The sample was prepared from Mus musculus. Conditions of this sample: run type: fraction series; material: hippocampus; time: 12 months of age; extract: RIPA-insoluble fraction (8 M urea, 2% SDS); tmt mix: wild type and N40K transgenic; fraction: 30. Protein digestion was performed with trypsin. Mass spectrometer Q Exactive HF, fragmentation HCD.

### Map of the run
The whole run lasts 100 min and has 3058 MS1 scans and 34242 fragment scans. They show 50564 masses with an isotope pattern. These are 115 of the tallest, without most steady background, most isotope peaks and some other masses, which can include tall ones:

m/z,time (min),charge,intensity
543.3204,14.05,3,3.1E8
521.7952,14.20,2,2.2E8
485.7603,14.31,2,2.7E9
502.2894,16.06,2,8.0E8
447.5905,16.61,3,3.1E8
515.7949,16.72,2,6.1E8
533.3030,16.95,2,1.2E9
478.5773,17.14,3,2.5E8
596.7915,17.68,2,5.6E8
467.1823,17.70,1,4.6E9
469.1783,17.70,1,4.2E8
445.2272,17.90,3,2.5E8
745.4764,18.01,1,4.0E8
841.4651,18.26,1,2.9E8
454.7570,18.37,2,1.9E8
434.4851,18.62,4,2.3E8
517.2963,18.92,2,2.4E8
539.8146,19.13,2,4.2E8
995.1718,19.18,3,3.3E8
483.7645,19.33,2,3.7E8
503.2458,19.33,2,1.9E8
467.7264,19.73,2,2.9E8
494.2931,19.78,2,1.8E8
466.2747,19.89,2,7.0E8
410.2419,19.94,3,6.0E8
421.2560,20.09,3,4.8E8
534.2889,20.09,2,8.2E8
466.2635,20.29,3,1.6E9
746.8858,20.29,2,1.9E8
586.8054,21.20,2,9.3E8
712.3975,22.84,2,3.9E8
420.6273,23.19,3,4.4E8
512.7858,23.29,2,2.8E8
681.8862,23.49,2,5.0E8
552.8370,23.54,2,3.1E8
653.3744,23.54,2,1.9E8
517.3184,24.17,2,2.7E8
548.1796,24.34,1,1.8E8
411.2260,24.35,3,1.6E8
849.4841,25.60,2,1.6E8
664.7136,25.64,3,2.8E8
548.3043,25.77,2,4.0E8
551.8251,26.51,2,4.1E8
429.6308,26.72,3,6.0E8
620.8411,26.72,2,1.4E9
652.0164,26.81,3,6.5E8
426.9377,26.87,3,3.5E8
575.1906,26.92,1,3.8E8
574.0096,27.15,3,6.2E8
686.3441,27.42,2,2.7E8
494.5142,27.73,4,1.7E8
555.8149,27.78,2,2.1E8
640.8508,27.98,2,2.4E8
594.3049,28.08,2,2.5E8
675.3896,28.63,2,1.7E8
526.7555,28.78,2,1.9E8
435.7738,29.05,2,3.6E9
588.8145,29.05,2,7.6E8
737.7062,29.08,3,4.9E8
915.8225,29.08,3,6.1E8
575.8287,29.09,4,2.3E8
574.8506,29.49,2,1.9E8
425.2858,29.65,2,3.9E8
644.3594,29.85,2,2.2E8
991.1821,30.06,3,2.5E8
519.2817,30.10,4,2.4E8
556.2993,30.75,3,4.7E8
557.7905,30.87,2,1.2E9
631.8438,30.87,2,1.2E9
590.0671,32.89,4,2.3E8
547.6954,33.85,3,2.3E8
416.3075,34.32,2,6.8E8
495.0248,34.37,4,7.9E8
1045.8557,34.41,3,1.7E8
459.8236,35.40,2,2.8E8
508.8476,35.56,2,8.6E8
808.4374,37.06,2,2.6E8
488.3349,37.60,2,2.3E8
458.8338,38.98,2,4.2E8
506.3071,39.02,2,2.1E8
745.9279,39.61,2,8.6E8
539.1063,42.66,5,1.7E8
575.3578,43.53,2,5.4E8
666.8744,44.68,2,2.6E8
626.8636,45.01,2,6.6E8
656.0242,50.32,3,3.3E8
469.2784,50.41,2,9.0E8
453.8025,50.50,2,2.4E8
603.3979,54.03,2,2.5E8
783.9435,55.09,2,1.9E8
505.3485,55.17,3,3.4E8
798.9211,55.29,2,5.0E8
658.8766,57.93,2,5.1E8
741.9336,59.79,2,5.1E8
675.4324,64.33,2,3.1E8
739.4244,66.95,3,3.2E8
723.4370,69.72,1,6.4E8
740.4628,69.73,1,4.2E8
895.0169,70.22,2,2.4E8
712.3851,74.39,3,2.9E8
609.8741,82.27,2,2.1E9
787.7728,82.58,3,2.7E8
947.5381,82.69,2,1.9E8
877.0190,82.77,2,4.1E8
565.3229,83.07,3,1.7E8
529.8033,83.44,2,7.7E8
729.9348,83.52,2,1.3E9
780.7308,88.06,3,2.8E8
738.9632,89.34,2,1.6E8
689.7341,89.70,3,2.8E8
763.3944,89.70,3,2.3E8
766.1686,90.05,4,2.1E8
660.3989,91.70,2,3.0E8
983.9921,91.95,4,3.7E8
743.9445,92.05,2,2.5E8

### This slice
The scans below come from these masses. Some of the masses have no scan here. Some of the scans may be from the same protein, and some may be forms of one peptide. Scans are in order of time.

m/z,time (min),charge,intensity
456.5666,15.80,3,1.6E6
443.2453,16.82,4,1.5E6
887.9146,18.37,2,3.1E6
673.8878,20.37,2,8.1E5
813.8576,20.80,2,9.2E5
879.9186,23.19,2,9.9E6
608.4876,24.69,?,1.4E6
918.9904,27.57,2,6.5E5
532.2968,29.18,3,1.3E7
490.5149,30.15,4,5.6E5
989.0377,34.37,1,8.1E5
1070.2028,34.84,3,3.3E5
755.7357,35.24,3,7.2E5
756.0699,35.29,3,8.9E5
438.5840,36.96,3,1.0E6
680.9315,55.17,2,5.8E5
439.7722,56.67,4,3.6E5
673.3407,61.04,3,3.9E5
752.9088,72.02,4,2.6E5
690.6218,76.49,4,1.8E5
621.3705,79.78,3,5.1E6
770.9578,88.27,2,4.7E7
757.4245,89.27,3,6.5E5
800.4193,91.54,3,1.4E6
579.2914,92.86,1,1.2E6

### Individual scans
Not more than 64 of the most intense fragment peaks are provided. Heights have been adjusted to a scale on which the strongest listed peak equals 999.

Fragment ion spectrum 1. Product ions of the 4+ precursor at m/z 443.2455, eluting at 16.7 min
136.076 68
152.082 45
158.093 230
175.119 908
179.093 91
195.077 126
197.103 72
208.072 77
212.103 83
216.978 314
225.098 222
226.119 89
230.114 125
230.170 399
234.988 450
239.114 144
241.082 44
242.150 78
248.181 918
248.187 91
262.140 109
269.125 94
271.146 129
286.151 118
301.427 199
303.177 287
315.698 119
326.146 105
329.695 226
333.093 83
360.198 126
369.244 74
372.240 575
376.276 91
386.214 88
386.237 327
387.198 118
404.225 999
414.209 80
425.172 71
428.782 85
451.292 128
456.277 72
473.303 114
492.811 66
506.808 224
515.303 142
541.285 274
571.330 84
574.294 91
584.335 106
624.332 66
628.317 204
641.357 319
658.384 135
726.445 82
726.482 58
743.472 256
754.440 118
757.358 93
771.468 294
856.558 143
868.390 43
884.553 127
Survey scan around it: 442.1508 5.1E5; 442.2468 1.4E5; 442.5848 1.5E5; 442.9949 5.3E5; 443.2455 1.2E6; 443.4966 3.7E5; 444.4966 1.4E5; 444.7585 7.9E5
Likeliest peptide: (tmt)-RSQGIIQESHTQR picked at isotope +1
Estimated confidence: 0.99
From: Nesprin-1 (Syne1, Q6ZWR6)
Marked peaks: 175.119 y1, 303.177 y2, 404.225 y3, 541.285 y4, 271.146 y4 2+, 628.317 y5, 757.358 y6, 473.303 b2, 658.384 b4, 329.695 b4 2+, 771.468 b5, 386.237 b5 2+, 884.553 b6, 506.808 b7 2+, 571.330 b8 2+, 158.093 y1-NH3, 286.151 y2-NH3, 386.214 y3-H2O, 387.198 y3-NH3, 262.140 y4-H2O 2+, 868.390 y7-NH3, 456.277 b2-NH3, 584.335 b3-NH3, 641.357 b4-NH3, 754.440 b5-NH3, 743.472 a5, 856.558 a6, 197.103 internal SH-CO, 212.103 internal TQ-H2O, 225.098 internal SH, 230.114 internal TQ, 239.114 internal HT, 242.150 internal IQ, 326.146 internal SHT, 230.170 cleaved tag

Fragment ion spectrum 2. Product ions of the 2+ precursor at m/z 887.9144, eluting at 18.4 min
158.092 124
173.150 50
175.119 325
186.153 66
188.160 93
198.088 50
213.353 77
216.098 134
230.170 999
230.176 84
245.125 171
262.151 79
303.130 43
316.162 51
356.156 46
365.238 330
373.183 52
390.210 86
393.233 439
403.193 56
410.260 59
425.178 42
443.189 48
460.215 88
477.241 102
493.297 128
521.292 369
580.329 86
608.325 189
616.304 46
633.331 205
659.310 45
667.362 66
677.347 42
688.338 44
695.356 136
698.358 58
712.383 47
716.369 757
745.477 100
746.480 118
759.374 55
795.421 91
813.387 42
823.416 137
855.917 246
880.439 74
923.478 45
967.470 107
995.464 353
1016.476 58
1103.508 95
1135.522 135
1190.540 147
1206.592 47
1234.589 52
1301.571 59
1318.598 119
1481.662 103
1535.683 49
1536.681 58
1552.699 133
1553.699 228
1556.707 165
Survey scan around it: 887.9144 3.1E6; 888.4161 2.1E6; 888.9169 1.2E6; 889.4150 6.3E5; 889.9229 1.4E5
Likeliest peptide: (tmt)-YQSSQGDM(ox)GVSQSR
Estimated confidence: 0.99
From: Protein TANC2 (Tanc2, A2A690)
Marked peaks: 175.119 y1, 262.151 y2, 390.210 y3, 477.241 y4, 633.331 y6, 393.233 b1, 521.292 b2, 608.325 b3, 695.356 b4, 823.416 b5, 880.439 b6, 995.464 b7, 158.092 y1-NH3, 245.125 y2-NH3, 373.183 y3-NH3, 460.215 y4-NH3, 616.304 y6-NH3, 716.369 y7-CH4SO, 1016.476 y10-CH4SO, 1103.508 y11-CH4SO, 1190.540 y12-CH4SO, 1318.598 y13-CH4SO, 677.347 b4-H2O, 1135.522 b9-CH4SO, 1234.589 b10-CH4SO, 365.238 a1, 493.297 a2, 580.329 a3, 667.362 a4, 795.421 a5, 967.470 a7, 855.917 prec-CH4SO 2+, 198.088 internal QS-H2O, 216.098 internal QS, 303.130 internal QSS, 230.170 cleaved tag

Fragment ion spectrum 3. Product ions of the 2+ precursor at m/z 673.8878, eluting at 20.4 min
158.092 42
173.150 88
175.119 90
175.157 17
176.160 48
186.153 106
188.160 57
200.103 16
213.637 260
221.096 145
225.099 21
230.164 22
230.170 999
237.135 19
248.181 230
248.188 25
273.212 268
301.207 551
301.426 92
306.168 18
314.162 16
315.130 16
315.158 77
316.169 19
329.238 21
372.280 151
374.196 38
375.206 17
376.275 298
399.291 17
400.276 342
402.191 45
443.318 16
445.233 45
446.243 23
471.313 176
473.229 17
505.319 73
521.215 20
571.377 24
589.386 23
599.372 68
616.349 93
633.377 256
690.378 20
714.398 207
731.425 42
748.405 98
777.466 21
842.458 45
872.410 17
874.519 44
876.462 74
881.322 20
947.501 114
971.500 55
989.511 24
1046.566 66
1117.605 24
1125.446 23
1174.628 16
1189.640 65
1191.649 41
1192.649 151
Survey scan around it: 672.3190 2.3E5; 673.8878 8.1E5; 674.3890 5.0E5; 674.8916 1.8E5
Likeliest peptide: (tmt)-AVAQDQEK(tmt)
Estimated confidence: 0.99
From: Nesprin-1 (Syne1, Q6ZWR6)
Marked peaks: 376.275 y1, 505.319 y2, 633.377 y3, 748.405 y4, 876.462 y5, 947.501 y6, 1046.566 y7, 301.207 b1, 400.276 b2, 471.313 b3, 599.372 b4, 714.398 b5, 842.458 b6, 971.500 b7, 616.349 y3-NH3, 273.212 a1, 372.280 a2, 443.318 a3, 571.377 a4, 200.103 internal AQ, 315.130 internal AQD, 230.170 cleaved tag

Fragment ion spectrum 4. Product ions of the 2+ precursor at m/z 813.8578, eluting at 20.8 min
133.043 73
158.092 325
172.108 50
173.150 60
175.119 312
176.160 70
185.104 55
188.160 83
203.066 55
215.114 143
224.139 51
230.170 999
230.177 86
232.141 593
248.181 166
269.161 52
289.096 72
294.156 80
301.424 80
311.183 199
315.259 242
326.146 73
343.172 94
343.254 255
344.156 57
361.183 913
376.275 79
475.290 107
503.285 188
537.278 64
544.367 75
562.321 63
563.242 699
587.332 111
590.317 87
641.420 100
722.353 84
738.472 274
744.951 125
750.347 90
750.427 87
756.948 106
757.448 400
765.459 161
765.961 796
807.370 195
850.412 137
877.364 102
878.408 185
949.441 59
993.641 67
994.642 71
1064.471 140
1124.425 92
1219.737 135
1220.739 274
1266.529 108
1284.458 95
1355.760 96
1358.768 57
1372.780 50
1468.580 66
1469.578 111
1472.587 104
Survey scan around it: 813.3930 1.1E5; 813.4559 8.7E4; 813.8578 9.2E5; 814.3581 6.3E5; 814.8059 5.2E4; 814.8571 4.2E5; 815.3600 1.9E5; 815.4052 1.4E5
Likeliest peptide: (tmt)-LC(cam)SC(cam)GAADSDEGR
Estimated confidence: 0.99
From: Proton myo-inositol cotransporter (Slc2a13, Q3UHK1)
Marked peaks: 175.119 y1, 232.141 y2, 361.183 y3, 563.242 y5, 877.364 y9, 1124.425 y11, 1284.458 y12, 343.254 b1, 503.285 b2, 590.317 b3, 750.347 b4, 807.370 b5, 878.408 b6, 949.441 b7, 1064.471 b8, 1266.529 b10, 158.092 y1-NH3, 215.114 y2-NH3, 343.172 y3-H2O, 344.156 y3-NH3, 315.259 a1, 475.290 a2, 562.321 a3, 722.353 a4, 850.412 a6, 203.066 internal DS, 289.096 internal C(cam)GA, 133.043 imm C(cam), 230.170 cleaved tag

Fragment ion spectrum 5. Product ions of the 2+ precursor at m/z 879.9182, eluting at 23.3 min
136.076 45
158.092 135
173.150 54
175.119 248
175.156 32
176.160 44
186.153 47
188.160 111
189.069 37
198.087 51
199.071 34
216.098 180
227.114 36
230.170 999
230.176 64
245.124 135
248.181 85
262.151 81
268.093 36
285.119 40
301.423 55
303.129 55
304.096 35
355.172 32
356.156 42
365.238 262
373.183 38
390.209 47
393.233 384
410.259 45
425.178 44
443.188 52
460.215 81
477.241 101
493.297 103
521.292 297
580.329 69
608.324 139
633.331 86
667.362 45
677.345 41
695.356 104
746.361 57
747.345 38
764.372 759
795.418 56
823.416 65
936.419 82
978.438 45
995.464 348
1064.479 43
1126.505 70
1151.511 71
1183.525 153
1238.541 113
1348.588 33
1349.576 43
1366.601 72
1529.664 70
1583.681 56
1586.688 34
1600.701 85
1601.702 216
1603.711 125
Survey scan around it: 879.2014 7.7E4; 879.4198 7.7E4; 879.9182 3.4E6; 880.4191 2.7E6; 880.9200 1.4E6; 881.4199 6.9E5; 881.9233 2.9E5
Relative to scan 2, the neutral mass is about 15.99 Da lighter. The peaks in common include scan 2's b4, b5, b7, y1, y2, y3, y4 and y6.
Likeliest peptide: (tmt)-YQSSQGDMGVSQSR
Estimated confidence: 0.99
From: Protein TANC2 (Tanc2, A2A690)
Marked peaks: 175.119 y1, 262.151 y2, 390.209 y3, 477.241 y4, 633.331 y6, 764.372 y7, 936.419 y9, 1064.479 y10, 1151.511 y11, 1238.541 y12, 1366.601 y13, 393.233 b1, 521.292 b2, 608.324 b3, 695.356 b4, 823.416 b5, 995.464 b7, 1126.505 b8, 1183.525 b9, 158.092 y1-NH3, 245.124 y2-NH3, 373.183 y3-NH3, 460.215 y4-NH3, 746.361 y7-H2O, 747.345 y7-NH3, 1348.588 y13-H2O, 1349.576 y13-NH3, 677.345 b4-H2O, 978.438 b7-NH3, 365.238 a1, 493.297 a2, 580.329 a3, 667.362 a4, 795.418 a5, 189.069 internal MG, 198.087 internal QS-H2O, 216.098 internal QS, 285.119 internal QSS-H2O, 303.129 internal QSS, 304.096 internal GDM, 136.076 imm Y, 230.170 cleaved tag

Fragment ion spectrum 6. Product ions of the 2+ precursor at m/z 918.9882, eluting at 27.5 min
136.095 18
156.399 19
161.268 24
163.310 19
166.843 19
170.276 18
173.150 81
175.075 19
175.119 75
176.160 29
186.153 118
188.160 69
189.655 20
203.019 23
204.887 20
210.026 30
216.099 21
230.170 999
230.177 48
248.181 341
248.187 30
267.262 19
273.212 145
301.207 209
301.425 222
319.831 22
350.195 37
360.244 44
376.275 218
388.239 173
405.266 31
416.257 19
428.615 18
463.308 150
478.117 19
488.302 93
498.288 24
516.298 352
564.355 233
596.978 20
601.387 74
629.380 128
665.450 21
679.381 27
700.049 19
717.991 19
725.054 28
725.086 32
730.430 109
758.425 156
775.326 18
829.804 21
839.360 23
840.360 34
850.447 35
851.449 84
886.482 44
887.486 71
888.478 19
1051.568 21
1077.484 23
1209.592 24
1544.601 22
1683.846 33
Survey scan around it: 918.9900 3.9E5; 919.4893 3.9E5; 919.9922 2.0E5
Likeliest peptide: (tmt)-ASQLEQTGNDTSK(tmt)
Estimated confidence: 0.99
From: Nesprin-1 (Syne1, Q6ZWR6)
Marked peaks: 376.275 y1, 463.308 y2, 564.355 y3, 679.381 y4, 850.447 y6, 301.207 b1, 388.239 b2, 516.298 b3, 629.380 b4, 758.425 b5, 886.482 b6, 498.288 b3-H2O, 273.212 a1, 360.244 a2, 488.302 a3, 601.387 a4, 730.430 a5, 230.170 cleaved tag

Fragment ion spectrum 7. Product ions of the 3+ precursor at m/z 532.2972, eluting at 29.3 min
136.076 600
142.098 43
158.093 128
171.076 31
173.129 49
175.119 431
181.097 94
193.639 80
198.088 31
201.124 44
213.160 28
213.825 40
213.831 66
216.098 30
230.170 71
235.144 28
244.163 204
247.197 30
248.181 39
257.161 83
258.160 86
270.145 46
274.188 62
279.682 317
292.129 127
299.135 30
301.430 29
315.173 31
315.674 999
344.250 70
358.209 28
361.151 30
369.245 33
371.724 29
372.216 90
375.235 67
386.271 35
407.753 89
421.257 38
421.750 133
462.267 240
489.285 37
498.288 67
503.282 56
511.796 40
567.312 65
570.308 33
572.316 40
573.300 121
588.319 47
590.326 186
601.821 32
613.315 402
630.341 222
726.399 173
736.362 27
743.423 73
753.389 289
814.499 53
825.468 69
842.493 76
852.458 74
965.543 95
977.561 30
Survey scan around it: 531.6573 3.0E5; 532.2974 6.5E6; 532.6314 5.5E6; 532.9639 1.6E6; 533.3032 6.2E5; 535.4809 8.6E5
Likeliest peptide: (tmt)-REDLVYQSTVR
Estimated confidence: 0.99
From: Immunoglobulin superfamily member 21 (Igsf21, Q7TNR6)
Marked peaks: 175.119 y1, 274.188 y2, 375.235 y3, 462.267 y4, 590.326 y5, 753.389 y6, 852.458 y7, 965.543 y8, 386.271 b1, 193.639 b1 2+, 258.160 b2 2+, 630.341 b3, 315.674 b3 2+, 743.423 b4, 372.216 b4 2+, 842.493 b5, 421.750 b5 2+, 503.282 b6 2+, 567.312 b7 2+, 158.093 y1-NH3, 257.161 y2-NH3, 358.209 y3-NH3, 572.316 y5-H2O, 573.300 y5-NH3, 736.362 y6-NH3, 498.288 b2-NH3, 613.315 b3-NH3, 726.399 b4-NH3, 825.468 b5-NH3, 601.821 b8-H2O 2+, 814.499 a5, 173.129 internal TV-CO, 198.088 internal QS-H2O, 201.124 internal TV, 213.160 internal LV, 216.098 internal QS, 292.129 internal YQ, 136.076 imm Y, 230.170 cleaved tag

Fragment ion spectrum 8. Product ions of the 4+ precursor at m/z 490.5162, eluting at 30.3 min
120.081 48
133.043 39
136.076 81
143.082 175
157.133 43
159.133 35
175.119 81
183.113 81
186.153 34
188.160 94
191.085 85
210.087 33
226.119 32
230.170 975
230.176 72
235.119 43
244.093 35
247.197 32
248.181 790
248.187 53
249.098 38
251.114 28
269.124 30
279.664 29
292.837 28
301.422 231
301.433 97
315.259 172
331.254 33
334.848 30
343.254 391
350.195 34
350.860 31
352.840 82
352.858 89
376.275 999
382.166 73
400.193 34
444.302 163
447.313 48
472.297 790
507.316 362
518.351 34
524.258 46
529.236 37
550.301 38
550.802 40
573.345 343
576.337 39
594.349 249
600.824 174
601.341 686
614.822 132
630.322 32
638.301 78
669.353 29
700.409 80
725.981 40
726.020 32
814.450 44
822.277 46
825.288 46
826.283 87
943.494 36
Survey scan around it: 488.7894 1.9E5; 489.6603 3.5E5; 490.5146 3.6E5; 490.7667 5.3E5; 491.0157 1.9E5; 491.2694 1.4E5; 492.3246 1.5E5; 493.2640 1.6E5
Likeliest peptide: (tmt)-LEEVNEREHSMK(tmt)
Estimated confidence: 0.99
From: Transient receptor potential cation channel subfamily M member 3 (Trpm3, J9SQF3)
Marked peaks: 376.275 y1, 507.316 y2, 594.349 y3, 630.322 y8 2+, 343.254 b1, 472.297 b2, 601.341 b3, 700.409 b4, 814.450 b5, 943.494 b6, 550.301 b7 2+, 614.822 b8 2+, 576.337 y3-H2O, 315.259 a1, 444.302 a2, 573.345 a3, 244.093 internal NE, 400.193 internal NER, 529.236 internal NERE, 230.170 cleaved tag, 550.802 b7 2+ isotope

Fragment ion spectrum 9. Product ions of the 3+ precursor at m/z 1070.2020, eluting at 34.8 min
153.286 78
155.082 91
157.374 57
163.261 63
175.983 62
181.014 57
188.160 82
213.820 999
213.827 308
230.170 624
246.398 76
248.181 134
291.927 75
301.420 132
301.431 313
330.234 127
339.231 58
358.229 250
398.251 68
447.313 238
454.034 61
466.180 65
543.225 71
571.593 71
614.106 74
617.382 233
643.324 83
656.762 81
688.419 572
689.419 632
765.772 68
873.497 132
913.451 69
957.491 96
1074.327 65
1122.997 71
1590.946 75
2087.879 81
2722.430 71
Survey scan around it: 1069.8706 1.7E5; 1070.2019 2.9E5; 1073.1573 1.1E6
Likeliest peptide: unassigned

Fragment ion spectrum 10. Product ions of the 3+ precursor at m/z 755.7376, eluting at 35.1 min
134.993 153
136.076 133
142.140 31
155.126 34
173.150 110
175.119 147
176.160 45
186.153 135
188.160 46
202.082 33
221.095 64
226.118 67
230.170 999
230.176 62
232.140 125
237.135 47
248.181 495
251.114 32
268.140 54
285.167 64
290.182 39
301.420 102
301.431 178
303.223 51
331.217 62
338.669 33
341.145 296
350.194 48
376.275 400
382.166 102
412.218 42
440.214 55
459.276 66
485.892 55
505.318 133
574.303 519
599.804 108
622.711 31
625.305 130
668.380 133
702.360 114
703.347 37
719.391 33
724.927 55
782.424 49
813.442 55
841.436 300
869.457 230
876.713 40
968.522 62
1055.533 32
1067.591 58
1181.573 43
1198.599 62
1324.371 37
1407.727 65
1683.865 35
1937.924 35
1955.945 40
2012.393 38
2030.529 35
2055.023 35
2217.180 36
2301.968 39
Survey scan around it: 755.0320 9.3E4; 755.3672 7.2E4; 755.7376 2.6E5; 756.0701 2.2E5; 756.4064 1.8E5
Likeliest peptide: (tmt)-TQDQRPQDVVSNYEK(tmt)
Estimated confidence: 0.99
From: Mitochondria-eating protein (Spata18, Q0P557)
Marked peaks: 376.275 y1, 505.318 y2, 668.380 y3, 782.424 y4, 869.457 y5, 968.522 y6, 1067.591 y7, 1407.727 y10, 331.217 b1, 459.276 b2, 574.303 b3, 702.360 b4, 1198.599 b8, 599.804 b8 2+, 841.436 b5-NH3, 1181.573 b8-NH3, 303.223 a1, 341.145 internal PQD, 440.214 internal PQDV, 136.076 imm Y, 230.170 cleaved tag

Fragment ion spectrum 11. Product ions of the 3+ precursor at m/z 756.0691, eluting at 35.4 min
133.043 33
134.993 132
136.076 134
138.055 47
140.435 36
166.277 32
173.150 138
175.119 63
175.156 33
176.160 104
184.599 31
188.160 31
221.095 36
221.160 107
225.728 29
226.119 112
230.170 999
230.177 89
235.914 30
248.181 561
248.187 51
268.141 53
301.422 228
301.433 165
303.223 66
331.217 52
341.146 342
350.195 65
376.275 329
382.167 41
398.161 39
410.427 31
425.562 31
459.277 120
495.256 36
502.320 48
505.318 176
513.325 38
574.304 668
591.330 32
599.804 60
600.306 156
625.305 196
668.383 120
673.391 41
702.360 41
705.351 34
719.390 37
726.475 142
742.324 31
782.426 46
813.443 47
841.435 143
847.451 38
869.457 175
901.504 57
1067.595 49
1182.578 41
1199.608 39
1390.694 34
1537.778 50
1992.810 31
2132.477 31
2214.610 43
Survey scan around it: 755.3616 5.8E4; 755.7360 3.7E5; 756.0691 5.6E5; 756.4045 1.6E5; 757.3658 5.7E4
Likeliest peptide: (tmt)-TQDQRPQDVVSNYEK(tmt) picked at isotope +1
Estimated confidence: 0.99
From: Mitochondria-eating protein (Spata18, Q0P557)
Marked peaks: 376.275 y1, 505.318 y2, 668.383 y3, 782.426 y4, 869.457 y5, 1067.595 y7, 331.217 b1, 459.277 b2, 574.304 b3, 702.360 b4, 599.804 b8 2+, 1390.694 y10-NH3, 841.435 b5-NH3, 303.223 a1, 341.146 internal PQD, 136.076 imm Y, 230.170 cleaved tag, 600.306 b8 2+ isotope

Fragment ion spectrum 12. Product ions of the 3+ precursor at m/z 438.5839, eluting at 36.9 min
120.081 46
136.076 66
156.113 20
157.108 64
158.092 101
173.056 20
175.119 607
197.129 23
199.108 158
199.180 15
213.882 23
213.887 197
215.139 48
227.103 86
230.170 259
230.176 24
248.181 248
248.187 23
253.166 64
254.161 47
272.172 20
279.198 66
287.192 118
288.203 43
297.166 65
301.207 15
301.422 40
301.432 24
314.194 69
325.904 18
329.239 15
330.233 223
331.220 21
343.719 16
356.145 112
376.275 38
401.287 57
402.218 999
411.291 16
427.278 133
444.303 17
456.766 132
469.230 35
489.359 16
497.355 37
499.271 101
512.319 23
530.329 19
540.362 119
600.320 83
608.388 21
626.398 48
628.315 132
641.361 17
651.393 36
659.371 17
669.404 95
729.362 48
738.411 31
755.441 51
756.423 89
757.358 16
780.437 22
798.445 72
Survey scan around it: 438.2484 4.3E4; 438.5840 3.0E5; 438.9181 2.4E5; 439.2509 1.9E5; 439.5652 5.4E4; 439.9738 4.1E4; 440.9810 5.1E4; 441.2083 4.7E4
Likeliest peptide: (tmt)-GDPEELLRR
Estimated confidence: 0.99
From: Nesprin-1 (Syne1, Q6ZWR6)
Marked peaks: 175.119 y1, 331.220 y2, 444.303 y3, 279.198 y4 2+, 343.719 y5 2+, 456.766 y7 2+, 287.192 b1, 402.218 b2, 499.271 b3, 628.315 b4, 757.358 b5, 157.108 y1-H2O, 158.092 y1-NH3, 314.194 y2-NH3, 427.278 y3-NH3, 540.362 y4-NH3, 669.404 y5-NH3, 798.445 y6-NH3, 600.320 a4, 729.362 a5, 199.108 internal PE-CO, 227.103 internal PE, 356.145 internal PEE, 469.230 internal PEEL, 512.319 internal ELLR, 738.411 internal PEELLR, 230.170 cleaved tag

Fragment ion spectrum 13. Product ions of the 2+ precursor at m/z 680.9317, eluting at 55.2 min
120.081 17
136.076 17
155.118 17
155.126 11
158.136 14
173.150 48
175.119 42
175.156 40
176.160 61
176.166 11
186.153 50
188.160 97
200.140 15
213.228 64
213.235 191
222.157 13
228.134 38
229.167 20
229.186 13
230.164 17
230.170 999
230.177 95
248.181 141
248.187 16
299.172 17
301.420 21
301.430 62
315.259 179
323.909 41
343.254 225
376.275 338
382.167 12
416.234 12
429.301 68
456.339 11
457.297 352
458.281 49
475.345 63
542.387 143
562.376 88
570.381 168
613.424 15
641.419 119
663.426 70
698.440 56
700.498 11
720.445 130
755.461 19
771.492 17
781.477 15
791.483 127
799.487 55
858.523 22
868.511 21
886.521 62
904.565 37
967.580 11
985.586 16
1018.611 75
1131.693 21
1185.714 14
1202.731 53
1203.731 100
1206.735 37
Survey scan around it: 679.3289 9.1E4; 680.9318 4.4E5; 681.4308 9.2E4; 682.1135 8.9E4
Likeliest peptide: (tmt)-LNLAGTSVK(tmt)
Estimated confidence: 0.99
From: Lipase (Lipo3, Q3UT41)
Marked peaks: 376.275 y1, 475.345 y2, 562.376 y3, 663.426 y4, 720.445 y5, 791.483 y6, 904.565 y7, 1018.611 y8, 343.254 b1, 457.297 b2, 570.381 b3, 641.419 b4, 698.440 b5, 799.487 b6, 886.521 b7, 985.586 b8, 781.477 b6-H2O, 868.511 b7-H2O, 967.580 b8-H2O, 315.259 a1, 429.301 a2, 542.387 a3, 613.424 a4, 771.492 a6, 858.523 a7, 200.140 internal NL-CO, 228.134 internal NL, 299.172 internal NLA, 230.170 cleaved tag

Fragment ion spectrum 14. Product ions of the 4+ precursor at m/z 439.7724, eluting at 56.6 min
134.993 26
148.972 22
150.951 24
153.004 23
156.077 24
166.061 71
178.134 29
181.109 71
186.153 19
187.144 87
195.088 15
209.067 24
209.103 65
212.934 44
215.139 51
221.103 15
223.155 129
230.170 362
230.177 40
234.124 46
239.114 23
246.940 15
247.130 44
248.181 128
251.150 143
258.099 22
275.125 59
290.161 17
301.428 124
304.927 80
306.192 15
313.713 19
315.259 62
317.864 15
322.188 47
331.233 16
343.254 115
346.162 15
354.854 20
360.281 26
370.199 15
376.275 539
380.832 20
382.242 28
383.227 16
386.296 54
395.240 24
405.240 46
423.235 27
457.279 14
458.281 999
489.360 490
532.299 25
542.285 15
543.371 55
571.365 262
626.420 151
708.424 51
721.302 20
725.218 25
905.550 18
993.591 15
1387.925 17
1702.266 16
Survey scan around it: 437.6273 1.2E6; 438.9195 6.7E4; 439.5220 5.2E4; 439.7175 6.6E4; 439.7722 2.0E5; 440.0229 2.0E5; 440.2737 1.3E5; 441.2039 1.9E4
Likeliest peptide: (tmt)-LDIHTLAHHLK(tmt)
Estimated confidence: 0.99
From: GTPase-activating protein and VPS9 domain-containing protein 1 (Gapvd1, Q6PAR5)
Marked peaks: 376.275 y1, 489.360 y2, 626.420 y3, 313.713 y3 2+, 382.242 y4 2+, 343.254 b1, 458.281 b2, 571.365 b3, 708.424 b4, 405.240 b5 2+, 993.591 b7, 315.259 a1, 543.371 a3, 181.109 internal AH-CO, 187.144 internal TL-CO, 209.103 internal AH, 215.139 internal TL, 221.103 internal HT-H2O, 223.155 internal IH-CO, 239.114 internal HT, 247.130 internal HH-CO, 251.150 internal IH, 275.125 internal HH, 322.188 internal LAH, 346.162 internal AHH, 423.235 internal HTLA, 230.170 cleaved tag

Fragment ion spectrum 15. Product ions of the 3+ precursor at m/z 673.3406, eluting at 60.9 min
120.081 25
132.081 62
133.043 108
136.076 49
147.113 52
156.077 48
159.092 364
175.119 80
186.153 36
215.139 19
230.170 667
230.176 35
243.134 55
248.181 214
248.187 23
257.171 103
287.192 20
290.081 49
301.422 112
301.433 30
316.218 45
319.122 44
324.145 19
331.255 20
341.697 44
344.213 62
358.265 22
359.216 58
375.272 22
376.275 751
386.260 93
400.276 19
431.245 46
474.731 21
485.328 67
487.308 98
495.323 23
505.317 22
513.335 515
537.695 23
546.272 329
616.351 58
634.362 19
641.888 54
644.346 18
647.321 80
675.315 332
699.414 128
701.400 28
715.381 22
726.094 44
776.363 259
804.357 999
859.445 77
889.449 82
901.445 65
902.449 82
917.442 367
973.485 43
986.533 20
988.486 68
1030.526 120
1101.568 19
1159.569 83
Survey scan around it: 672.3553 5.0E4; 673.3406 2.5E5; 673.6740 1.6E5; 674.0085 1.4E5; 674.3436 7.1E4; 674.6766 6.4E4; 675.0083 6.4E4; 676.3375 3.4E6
Likeliest peptide: (tmt)-NSDEEILEC(cam)WHK(tmt)
Estimated confidence: 0.99
From: Nesprin-1 (Syne1, Q6ZWR6)
Marked peaks: 376.275 y1, 513.335 y2, 257.171 y2 2+, 699.414 y3, 859.445 y4, 988.486 y5, 1101.568 y6, 344.213 b1, 431.245 b2, 546.272 b3, 675.315 b4, 804.357 b5, 917.442 b6, 1030.526 b7, 1159.569 b8, 358.265 y1-H2O, 495.323 y2-H2O, 341.697 y3-NH3 2+, 316.218 a1, 647.321 a4, 776.363 a5, 889.449 a6, 215.139 internal EI-CO, 243.134 internal EI, 290.081 internal EC(cam), 324.145 internal WH, 133.043 imm C(cam), 159.092 imm W, 230.170 cleaved tag

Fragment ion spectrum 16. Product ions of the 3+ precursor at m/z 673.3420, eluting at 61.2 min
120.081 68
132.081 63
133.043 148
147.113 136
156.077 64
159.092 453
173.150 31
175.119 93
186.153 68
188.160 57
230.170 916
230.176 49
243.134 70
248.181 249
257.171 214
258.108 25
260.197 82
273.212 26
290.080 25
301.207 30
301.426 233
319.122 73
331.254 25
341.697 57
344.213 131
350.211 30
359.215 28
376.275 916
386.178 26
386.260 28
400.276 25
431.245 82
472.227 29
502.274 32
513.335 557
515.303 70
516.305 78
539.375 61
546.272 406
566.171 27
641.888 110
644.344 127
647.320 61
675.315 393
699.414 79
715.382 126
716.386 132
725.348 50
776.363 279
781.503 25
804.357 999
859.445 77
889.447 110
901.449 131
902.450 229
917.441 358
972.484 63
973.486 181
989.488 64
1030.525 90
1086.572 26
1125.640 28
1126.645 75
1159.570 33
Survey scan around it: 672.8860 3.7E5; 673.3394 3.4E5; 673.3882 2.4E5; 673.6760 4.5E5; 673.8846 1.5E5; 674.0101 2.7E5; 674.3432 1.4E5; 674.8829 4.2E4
The same precursor as scan 15 and at about the same time. Recurring here: scan 15's b6, b7, b8, y1, y2, y2 2+, y3 and y4.
Likeliest peptide: (tmt)-NSDEEILEC(cam)WHK(tmt)
Estimated confidence: 0.99
From: Nesprin-1 (Syne1, Q6ZWR6)
Marked peaks: 376.275 y1, 513.335 y2, 257.171 y2 2+, 699.414 y3, 350.211 y3 2+, 859.445 y4, 344.213 b1, 431.245 b2, 546.272 b3, 675.315 b4, 804.357 b5, 917.441 b6, 1030.525 b7, 1159.570 b8, 341.697 y3-NH3 2+, 647.320 a4, 776.363 a5, 889.447 a6, 243.134 internal EI, 290.080 internal EC(cam), 133.043 imm C(cam), 159.092 imm W, 230.170 cleaved tag

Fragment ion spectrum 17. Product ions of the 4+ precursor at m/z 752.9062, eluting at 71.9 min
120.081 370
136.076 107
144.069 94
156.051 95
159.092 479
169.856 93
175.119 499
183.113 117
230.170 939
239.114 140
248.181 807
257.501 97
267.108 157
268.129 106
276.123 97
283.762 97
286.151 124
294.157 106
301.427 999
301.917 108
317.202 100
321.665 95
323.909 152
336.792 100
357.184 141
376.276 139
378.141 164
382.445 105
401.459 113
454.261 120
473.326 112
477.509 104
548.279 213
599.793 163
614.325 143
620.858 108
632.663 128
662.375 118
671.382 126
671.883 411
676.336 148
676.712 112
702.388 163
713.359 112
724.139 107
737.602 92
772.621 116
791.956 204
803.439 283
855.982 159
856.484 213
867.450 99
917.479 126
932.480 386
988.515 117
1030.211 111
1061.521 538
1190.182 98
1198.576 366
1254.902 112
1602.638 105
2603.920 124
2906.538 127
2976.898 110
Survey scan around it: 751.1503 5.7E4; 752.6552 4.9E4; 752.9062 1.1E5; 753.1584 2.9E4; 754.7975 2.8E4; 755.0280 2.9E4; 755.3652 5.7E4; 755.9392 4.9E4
Likeliest peptide: (tmt)-AEVALREEITIQQVHEETANTIQR picked at isotope +1
Estimated confidence: 0.90
From: Nesprin-1 (Syne1, Q6ZWR6)
Marked peaks: 175.119 y1, 702.388 y6, 803.439 y7, 932.480 y8, 1061.521 y9, 1198.576 y10, 599.793 y10 2+, 713.359 y12 2+, 620.858 b9 2+, 671.382 b10 2+, 791.956 b12 2+, 855.982 b13 2+, 286.151 y2-NH3, 614.325 y5-NH3, 662.375 b10-H2O 2+, 230.170 cleaved tag, 671.883 b10 2+ isotope, 856.484 b13 2+ isotope

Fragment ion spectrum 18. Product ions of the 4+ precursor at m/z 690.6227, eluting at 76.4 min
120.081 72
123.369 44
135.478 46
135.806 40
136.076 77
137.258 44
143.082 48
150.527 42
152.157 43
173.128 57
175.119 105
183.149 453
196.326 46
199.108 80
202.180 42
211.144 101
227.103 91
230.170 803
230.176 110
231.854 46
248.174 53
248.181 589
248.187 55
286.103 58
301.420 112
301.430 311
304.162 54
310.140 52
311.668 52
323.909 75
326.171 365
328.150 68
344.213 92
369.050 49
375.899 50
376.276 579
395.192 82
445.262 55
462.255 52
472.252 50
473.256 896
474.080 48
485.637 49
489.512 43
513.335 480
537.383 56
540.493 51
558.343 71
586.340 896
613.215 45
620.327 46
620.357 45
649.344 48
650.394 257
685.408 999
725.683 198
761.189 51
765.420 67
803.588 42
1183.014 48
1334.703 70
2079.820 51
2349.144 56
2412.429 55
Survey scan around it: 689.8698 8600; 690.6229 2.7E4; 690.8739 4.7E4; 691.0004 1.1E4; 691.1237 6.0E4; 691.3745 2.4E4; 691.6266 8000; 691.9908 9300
Likeliest peptide: (tmt)-NEIVPIDSTLDPETLQDHHK(tmt)
Estimated confidence: 0.90
From: Nesprin-1 (Syne1, Q6ZWR6)
Marked peaks: 376.276 y1, 513.335 y2, 650.394 y3, 765.420 y4, 344.213 b1, 473.256 b2, 586.340 b3, 685.408 b4, 445.262 a2, 558.343 a3, 183.149 internal PI-CO, 199.108 internal PE-CO, 211.144 internal PI, 227.103 internal PE, 310.140 internal PET-H2O, 326.171 internal PID, 328.150 internal PET, 230.170 cleaved tag

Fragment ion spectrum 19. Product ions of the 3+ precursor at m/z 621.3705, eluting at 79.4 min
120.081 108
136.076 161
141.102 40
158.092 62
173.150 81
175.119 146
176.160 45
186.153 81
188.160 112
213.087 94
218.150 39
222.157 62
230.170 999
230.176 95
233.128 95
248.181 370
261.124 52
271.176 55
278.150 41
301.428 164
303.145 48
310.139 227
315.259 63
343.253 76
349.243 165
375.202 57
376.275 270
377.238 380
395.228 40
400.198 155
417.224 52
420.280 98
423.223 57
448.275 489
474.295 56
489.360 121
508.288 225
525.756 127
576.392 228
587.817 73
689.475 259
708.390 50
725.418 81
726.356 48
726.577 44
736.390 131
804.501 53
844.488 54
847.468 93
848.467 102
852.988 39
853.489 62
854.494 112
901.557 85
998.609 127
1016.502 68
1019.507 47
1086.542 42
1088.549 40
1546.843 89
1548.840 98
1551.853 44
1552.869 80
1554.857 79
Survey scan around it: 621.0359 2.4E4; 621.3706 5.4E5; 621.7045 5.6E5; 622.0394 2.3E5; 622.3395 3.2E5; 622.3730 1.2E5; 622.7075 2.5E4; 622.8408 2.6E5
Likeliest peptide: (tmt)-FAPYRPPDISLK(tmt)
Estimated confidence: 0.99
From: Protein TANC2 (Tanc2, A2A690)
Marked peaks: 376.275 y1, 489.360 y2, 576.392 y3, 689.475 y4, 804.501 y5, 901.557 y6, 998.609 y7, 377.238 b1, 448.275 b2, 708.390 b4, 847.468 b5-NH3, 349.243 a1, 420.280 a2, 310.139 internal PPD, 417.224 internal PYR, 423.223 internal PPDI, 726.356 internal PYRPPD, 120.081 imm F, 136.076 imm Y, 230.170 cleaved tag

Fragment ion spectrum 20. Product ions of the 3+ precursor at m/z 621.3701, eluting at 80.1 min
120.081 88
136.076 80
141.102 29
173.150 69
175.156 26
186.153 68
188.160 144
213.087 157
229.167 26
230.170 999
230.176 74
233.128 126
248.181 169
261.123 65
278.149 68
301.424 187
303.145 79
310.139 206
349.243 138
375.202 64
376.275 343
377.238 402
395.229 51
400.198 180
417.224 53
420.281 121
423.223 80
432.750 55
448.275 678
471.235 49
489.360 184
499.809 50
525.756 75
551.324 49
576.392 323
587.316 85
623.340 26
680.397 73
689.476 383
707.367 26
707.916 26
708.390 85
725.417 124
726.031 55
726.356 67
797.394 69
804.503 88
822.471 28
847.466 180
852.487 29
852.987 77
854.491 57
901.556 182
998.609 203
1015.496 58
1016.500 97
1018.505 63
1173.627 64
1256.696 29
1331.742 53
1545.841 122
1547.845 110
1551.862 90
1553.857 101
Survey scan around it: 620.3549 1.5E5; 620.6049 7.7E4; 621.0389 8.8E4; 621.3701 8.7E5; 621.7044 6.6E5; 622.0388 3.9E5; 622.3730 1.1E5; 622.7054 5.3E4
Same precursor as scan 19. The peaks in common include that scan's b4, y1, y2, y3, y4, y5, y6 and y7.
Likeliest peptide: (tmt)-FAPYRPPDISLK(tmt)
Estimated confidence: 0.99
From: Protein TANC2 (Tanc2, A2A690)
Marked peaks: 376.275 y1, 489.360 y2, 576.392 y3, 689.476 y4, 804.503 y5, 901.556 y6, 998.609 y7, 499.809 y7 2+, 707.916 y10 2+, 377.238 b1, 448.275 b2, 708.390 b4, 432.750 b5 2+, 1173.627 b8, 587.316 b8 2+, 847.466 b5-NH3, 349.243 a1, 420.281 a2, 680.397 a4, 213.087 internal PD, 233.128 internal PY-CO, 261.123 internal PY, 310.139 internal PPD, 417.224 internal PYR, 423.223 internal PPDI, 623.340 internal PPDISL, 726.356 internal PYRPPD, 120.081 imm F, 136.076 imm Y, 230.170 cleaved tag

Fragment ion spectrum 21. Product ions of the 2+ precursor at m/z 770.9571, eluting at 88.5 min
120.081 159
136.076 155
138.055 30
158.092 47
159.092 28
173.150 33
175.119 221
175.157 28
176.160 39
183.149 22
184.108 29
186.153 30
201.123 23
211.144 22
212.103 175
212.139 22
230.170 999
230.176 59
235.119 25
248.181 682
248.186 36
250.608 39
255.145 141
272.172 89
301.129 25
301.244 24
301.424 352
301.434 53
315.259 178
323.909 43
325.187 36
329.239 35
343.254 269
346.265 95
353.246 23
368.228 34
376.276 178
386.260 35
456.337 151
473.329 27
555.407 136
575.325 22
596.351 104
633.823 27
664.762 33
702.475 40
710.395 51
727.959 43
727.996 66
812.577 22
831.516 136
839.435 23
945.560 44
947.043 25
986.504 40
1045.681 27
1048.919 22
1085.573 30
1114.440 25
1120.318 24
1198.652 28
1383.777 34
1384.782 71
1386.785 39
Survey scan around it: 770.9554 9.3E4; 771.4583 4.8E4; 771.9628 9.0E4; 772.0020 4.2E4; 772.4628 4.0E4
Likeliest peptide: (tmt)-LIVFENPNIPR
Estimated confidence: 0.99
From: Immunoglobulin superfamily member 21 (Igsf21, Q7TNR6)
Marked peaks: 175.119 y1, 272.172 y2, 596.351 y5, 710.395 y6, 839.435 y7, 986.504 y8, 1085.573 y9, 1198.652 y10, 343.254 b1, 456.337 b2, 555.407 b3, 702.475 b4, 831.516 b5, 945.560 b6, 158.092 y1-NH3, 255.145 y2-NH3, 368.228 y3-NH3, 315.259 a1, 325.187 internal PNI, 120.081 imm F, 230.170 cleaved tag

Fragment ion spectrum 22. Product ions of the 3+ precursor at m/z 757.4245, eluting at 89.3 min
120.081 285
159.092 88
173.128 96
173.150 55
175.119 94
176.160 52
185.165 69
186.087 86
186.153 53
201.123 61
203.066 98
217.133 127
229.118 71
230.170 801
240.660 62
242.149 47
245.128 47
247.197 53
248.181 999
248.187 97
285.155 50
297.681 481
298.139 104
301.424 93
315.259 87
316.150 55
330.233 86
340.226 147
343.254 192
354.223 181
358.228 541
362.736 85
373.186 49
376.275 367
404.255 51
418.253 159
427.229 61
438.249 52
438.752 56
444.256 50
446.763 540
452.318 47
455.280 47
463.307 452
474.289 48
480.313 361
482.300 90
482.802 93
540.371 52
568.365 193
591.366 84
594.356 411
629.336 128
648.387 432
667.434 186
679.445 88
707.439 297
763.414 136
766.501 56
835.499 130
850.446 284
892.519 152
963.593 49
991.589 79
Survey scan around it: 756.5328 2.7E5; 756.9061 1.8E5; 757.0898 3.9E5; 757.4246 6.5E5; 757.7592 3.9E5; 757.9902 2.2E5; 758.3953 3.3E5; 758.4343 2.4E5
Likeliest peptide: (tmt)-LHNLQGVLDSLSDGQSK(tmt) picked at isotope +1
Estimated confidence: 0.99
From: Nesprin-1 (Syne1, Q6ZWR6)
Marked peaks: 376.275 y1, 463.307 y2, 591.366 y3, 648.387 y4, 763.414 y5, 850.446 y6, 343.254 b1, 480.313 b2, 240.660 b2 2+, 594.356 b3, 297.681 b3 2+, 707.439 b4, 354.223 b4 2+, 835.499 b5, 418.253 b5 2+, 892.519 b6, 446.763 b6 2+, 991.589 b7, 438.249 b6-NH3 2+, 315.259 a1, 452.318 a2, 679.445 a4, 963.593 a7, 173.128 internal SL-CO, 186.087 internal QG, 201.123 internal SL, 203.066 internal DS, 229.118 internal LD, 242.149 internal LQ, 285.155 internal QGV, 298.139 internal LDS-H2O, 316.150 internal LDS, 230.170 cleaved tag, 438.752 b6-NH3 2+ isotope

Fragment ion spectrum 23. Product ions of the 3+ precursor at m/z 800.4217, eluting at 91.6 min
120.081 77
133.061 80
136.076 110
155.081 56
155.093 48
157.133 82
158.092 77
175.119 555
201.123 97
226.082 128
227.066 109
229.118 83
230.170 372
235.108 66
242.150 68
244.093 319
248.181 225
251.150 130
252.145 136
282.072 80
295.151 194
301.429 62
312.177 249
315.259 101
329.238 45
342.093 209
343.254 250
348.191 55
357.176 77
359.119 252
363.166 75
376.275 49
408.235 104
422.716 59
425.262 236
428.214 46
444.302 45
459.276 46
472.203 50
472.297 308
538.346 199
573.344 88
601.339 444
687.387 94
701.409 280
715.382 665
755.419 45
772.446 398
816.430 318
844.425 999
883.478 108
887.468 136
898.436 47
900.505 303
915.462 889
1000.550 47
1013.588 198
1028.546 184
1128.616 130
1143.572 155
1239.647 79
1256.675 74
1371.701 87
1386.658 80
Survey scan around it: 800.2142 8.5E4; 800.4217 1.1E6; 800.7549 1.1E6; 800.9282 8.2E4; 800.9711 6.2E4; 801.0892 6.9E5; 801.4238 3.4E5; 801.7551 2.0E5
Likeliest peptide: (tmt)-LEENEAIDQDLQAYILHR
Estimated confidence: 0.99
From: Protein TANC2 (Tanc2, A2A690)
Marked peaks: 175.119 y1, 312.177 y2, 425.262 y3, 538.346 y4, 701.409 y5, 772.446 y6, 900.505 y7, 1013.588 y8, 1128.616 y9, 1256.675 y10, 1371.701 y11, 343.254 b1, 472.297 b2, 601.339 b3, 715.382 b4, 844.425 b5, 915.462 b6, 1028.546 b7, 1143.572 b8, 1386.658 b10, 158.092 y1-NH3, 295.151 y2-NH3, 408.235 y3-NH3, 755.419 y6-NH3, 883.478 y7-NH3, 1239.647 y10-NH3, 898.436 b6-NH3, 315.259 a1, 444.302 a2, 573.344 a3, 687.387 a4, 816.430 a5, 887.468 a6, 1000.550 a7, 201.123 internal ID-CO, 226.082 internal EN-H2O, 229.118 internal ID, 235.108 internal AY, 242.150 internal LQ, 244.093 internal EN, 251.150 internal LH, 348.191 internal AYI, 357.176 internal IDQ, 359.119 internal DQD, 363.166 internal QAY, 428.214 internal NEAI, 472.203 internal IDQD, 136.076 imm Y, 230.170 cleaved tag

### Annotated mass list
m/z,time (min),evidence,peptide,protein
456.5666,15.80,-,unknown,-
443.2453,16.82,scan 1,(tmt)-RSQGIIQESHTQR picked at isotope +1,Syne1
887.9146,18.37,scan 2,(tmt)-YQSSQGDM(ox)GVSQSR,Tanc2
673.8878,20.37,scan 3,(tmt)-AVAQDQEK(tmt),Syne1
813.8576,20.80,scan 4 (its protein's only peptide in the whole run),(tmt)-LC(cam)SC(cam)GAADSDEGR,Slc2a13 (rests on one peptide)
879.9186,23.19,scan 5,(tmt)-YQSSQGDMGVSQSR,Tanc2
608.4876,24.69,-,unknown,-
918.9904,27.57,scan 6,(tmt)-ASQLEQTGNDTSK(tmt),Syne1
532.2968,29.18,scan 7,(tmt)-REDLVYQSTVR,Igsf21
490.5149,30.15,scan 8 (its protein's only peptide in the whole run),(tmt)-LEEVNEREHSMK(tmt),Trpm3 (rests on one peptide)
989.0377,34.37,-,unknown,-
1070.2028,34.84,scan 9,unknown,-
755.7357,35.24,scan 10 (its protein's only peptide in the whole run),(tmt)-TQDQRPQDVVSNYEK(tmt),Spata18 (rests on one peptide)
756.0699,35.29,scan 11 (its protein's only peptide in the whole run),(tmt)-TQDQRPQDVVSNYEK(tmt) picked at isotope +1,Spata18 (rests on one peptide)
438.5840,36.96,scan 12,(tmt)-GDPEELLRR,Syne1
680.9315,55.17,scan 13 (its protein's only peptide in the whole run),(tmt)-LNLAGTSVK(tmt),Lipo3 (rests on one peptide)
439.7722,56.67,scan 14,(tmt)-LDIHTLAHHLK(tmt),Gapvd1
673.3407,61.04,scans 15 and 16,(tmt)-NSDEEILEC(cam)WHK(tmt),Syne1
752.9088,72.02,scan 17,(tmt)-AEVALREEITIQQVHEETANTIQR picked at isotope +1,Syne1
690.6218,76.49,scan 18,(tmt)-NEIVPIDSTLDPETLQDHHK(tmt),Syne1
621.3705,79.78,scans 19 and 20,(tmt)-FAPYRPPDISLK(tmt),Tanc2
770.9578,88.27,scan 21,(tmt)-LIVFENPNIPR,Igsf21
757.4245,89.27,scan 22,(tmt)-LHNLQGVLDSLSDGQSK(tmt) picked at isotope +1,Syne1
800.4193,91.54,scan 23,(tmt)-LEENEAIDQDLQAYILHR,Tanc2
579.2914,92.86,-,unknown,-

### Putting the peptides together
- Scans 1, 3, 6, 12, 15, 16, 17, 18 and 22: 8 peptides of Nesprin-1 (Syne1, Q6ZWR6). These scans cover residues 421-444, 954-962, 2444-2460, 2988-2999, 5079-5091, 5164-5176, 5195-5202 and 8576-8595 of its 8799 residues.
- Scans 2, 5, 19, 20 and 23: 3 peptides of Protein TANC2 (Tanc2, A2A690). These scans cover residues 315-326, 600-617 and 1648-1661 of its 1994 residues.
- Scans 7 and 21: 2 peptides of Immunoglobulin superfamily member 21 (Igsf21, Q7TNR6). These scans cover residues 92-102 and 428-438 of its 468 residues.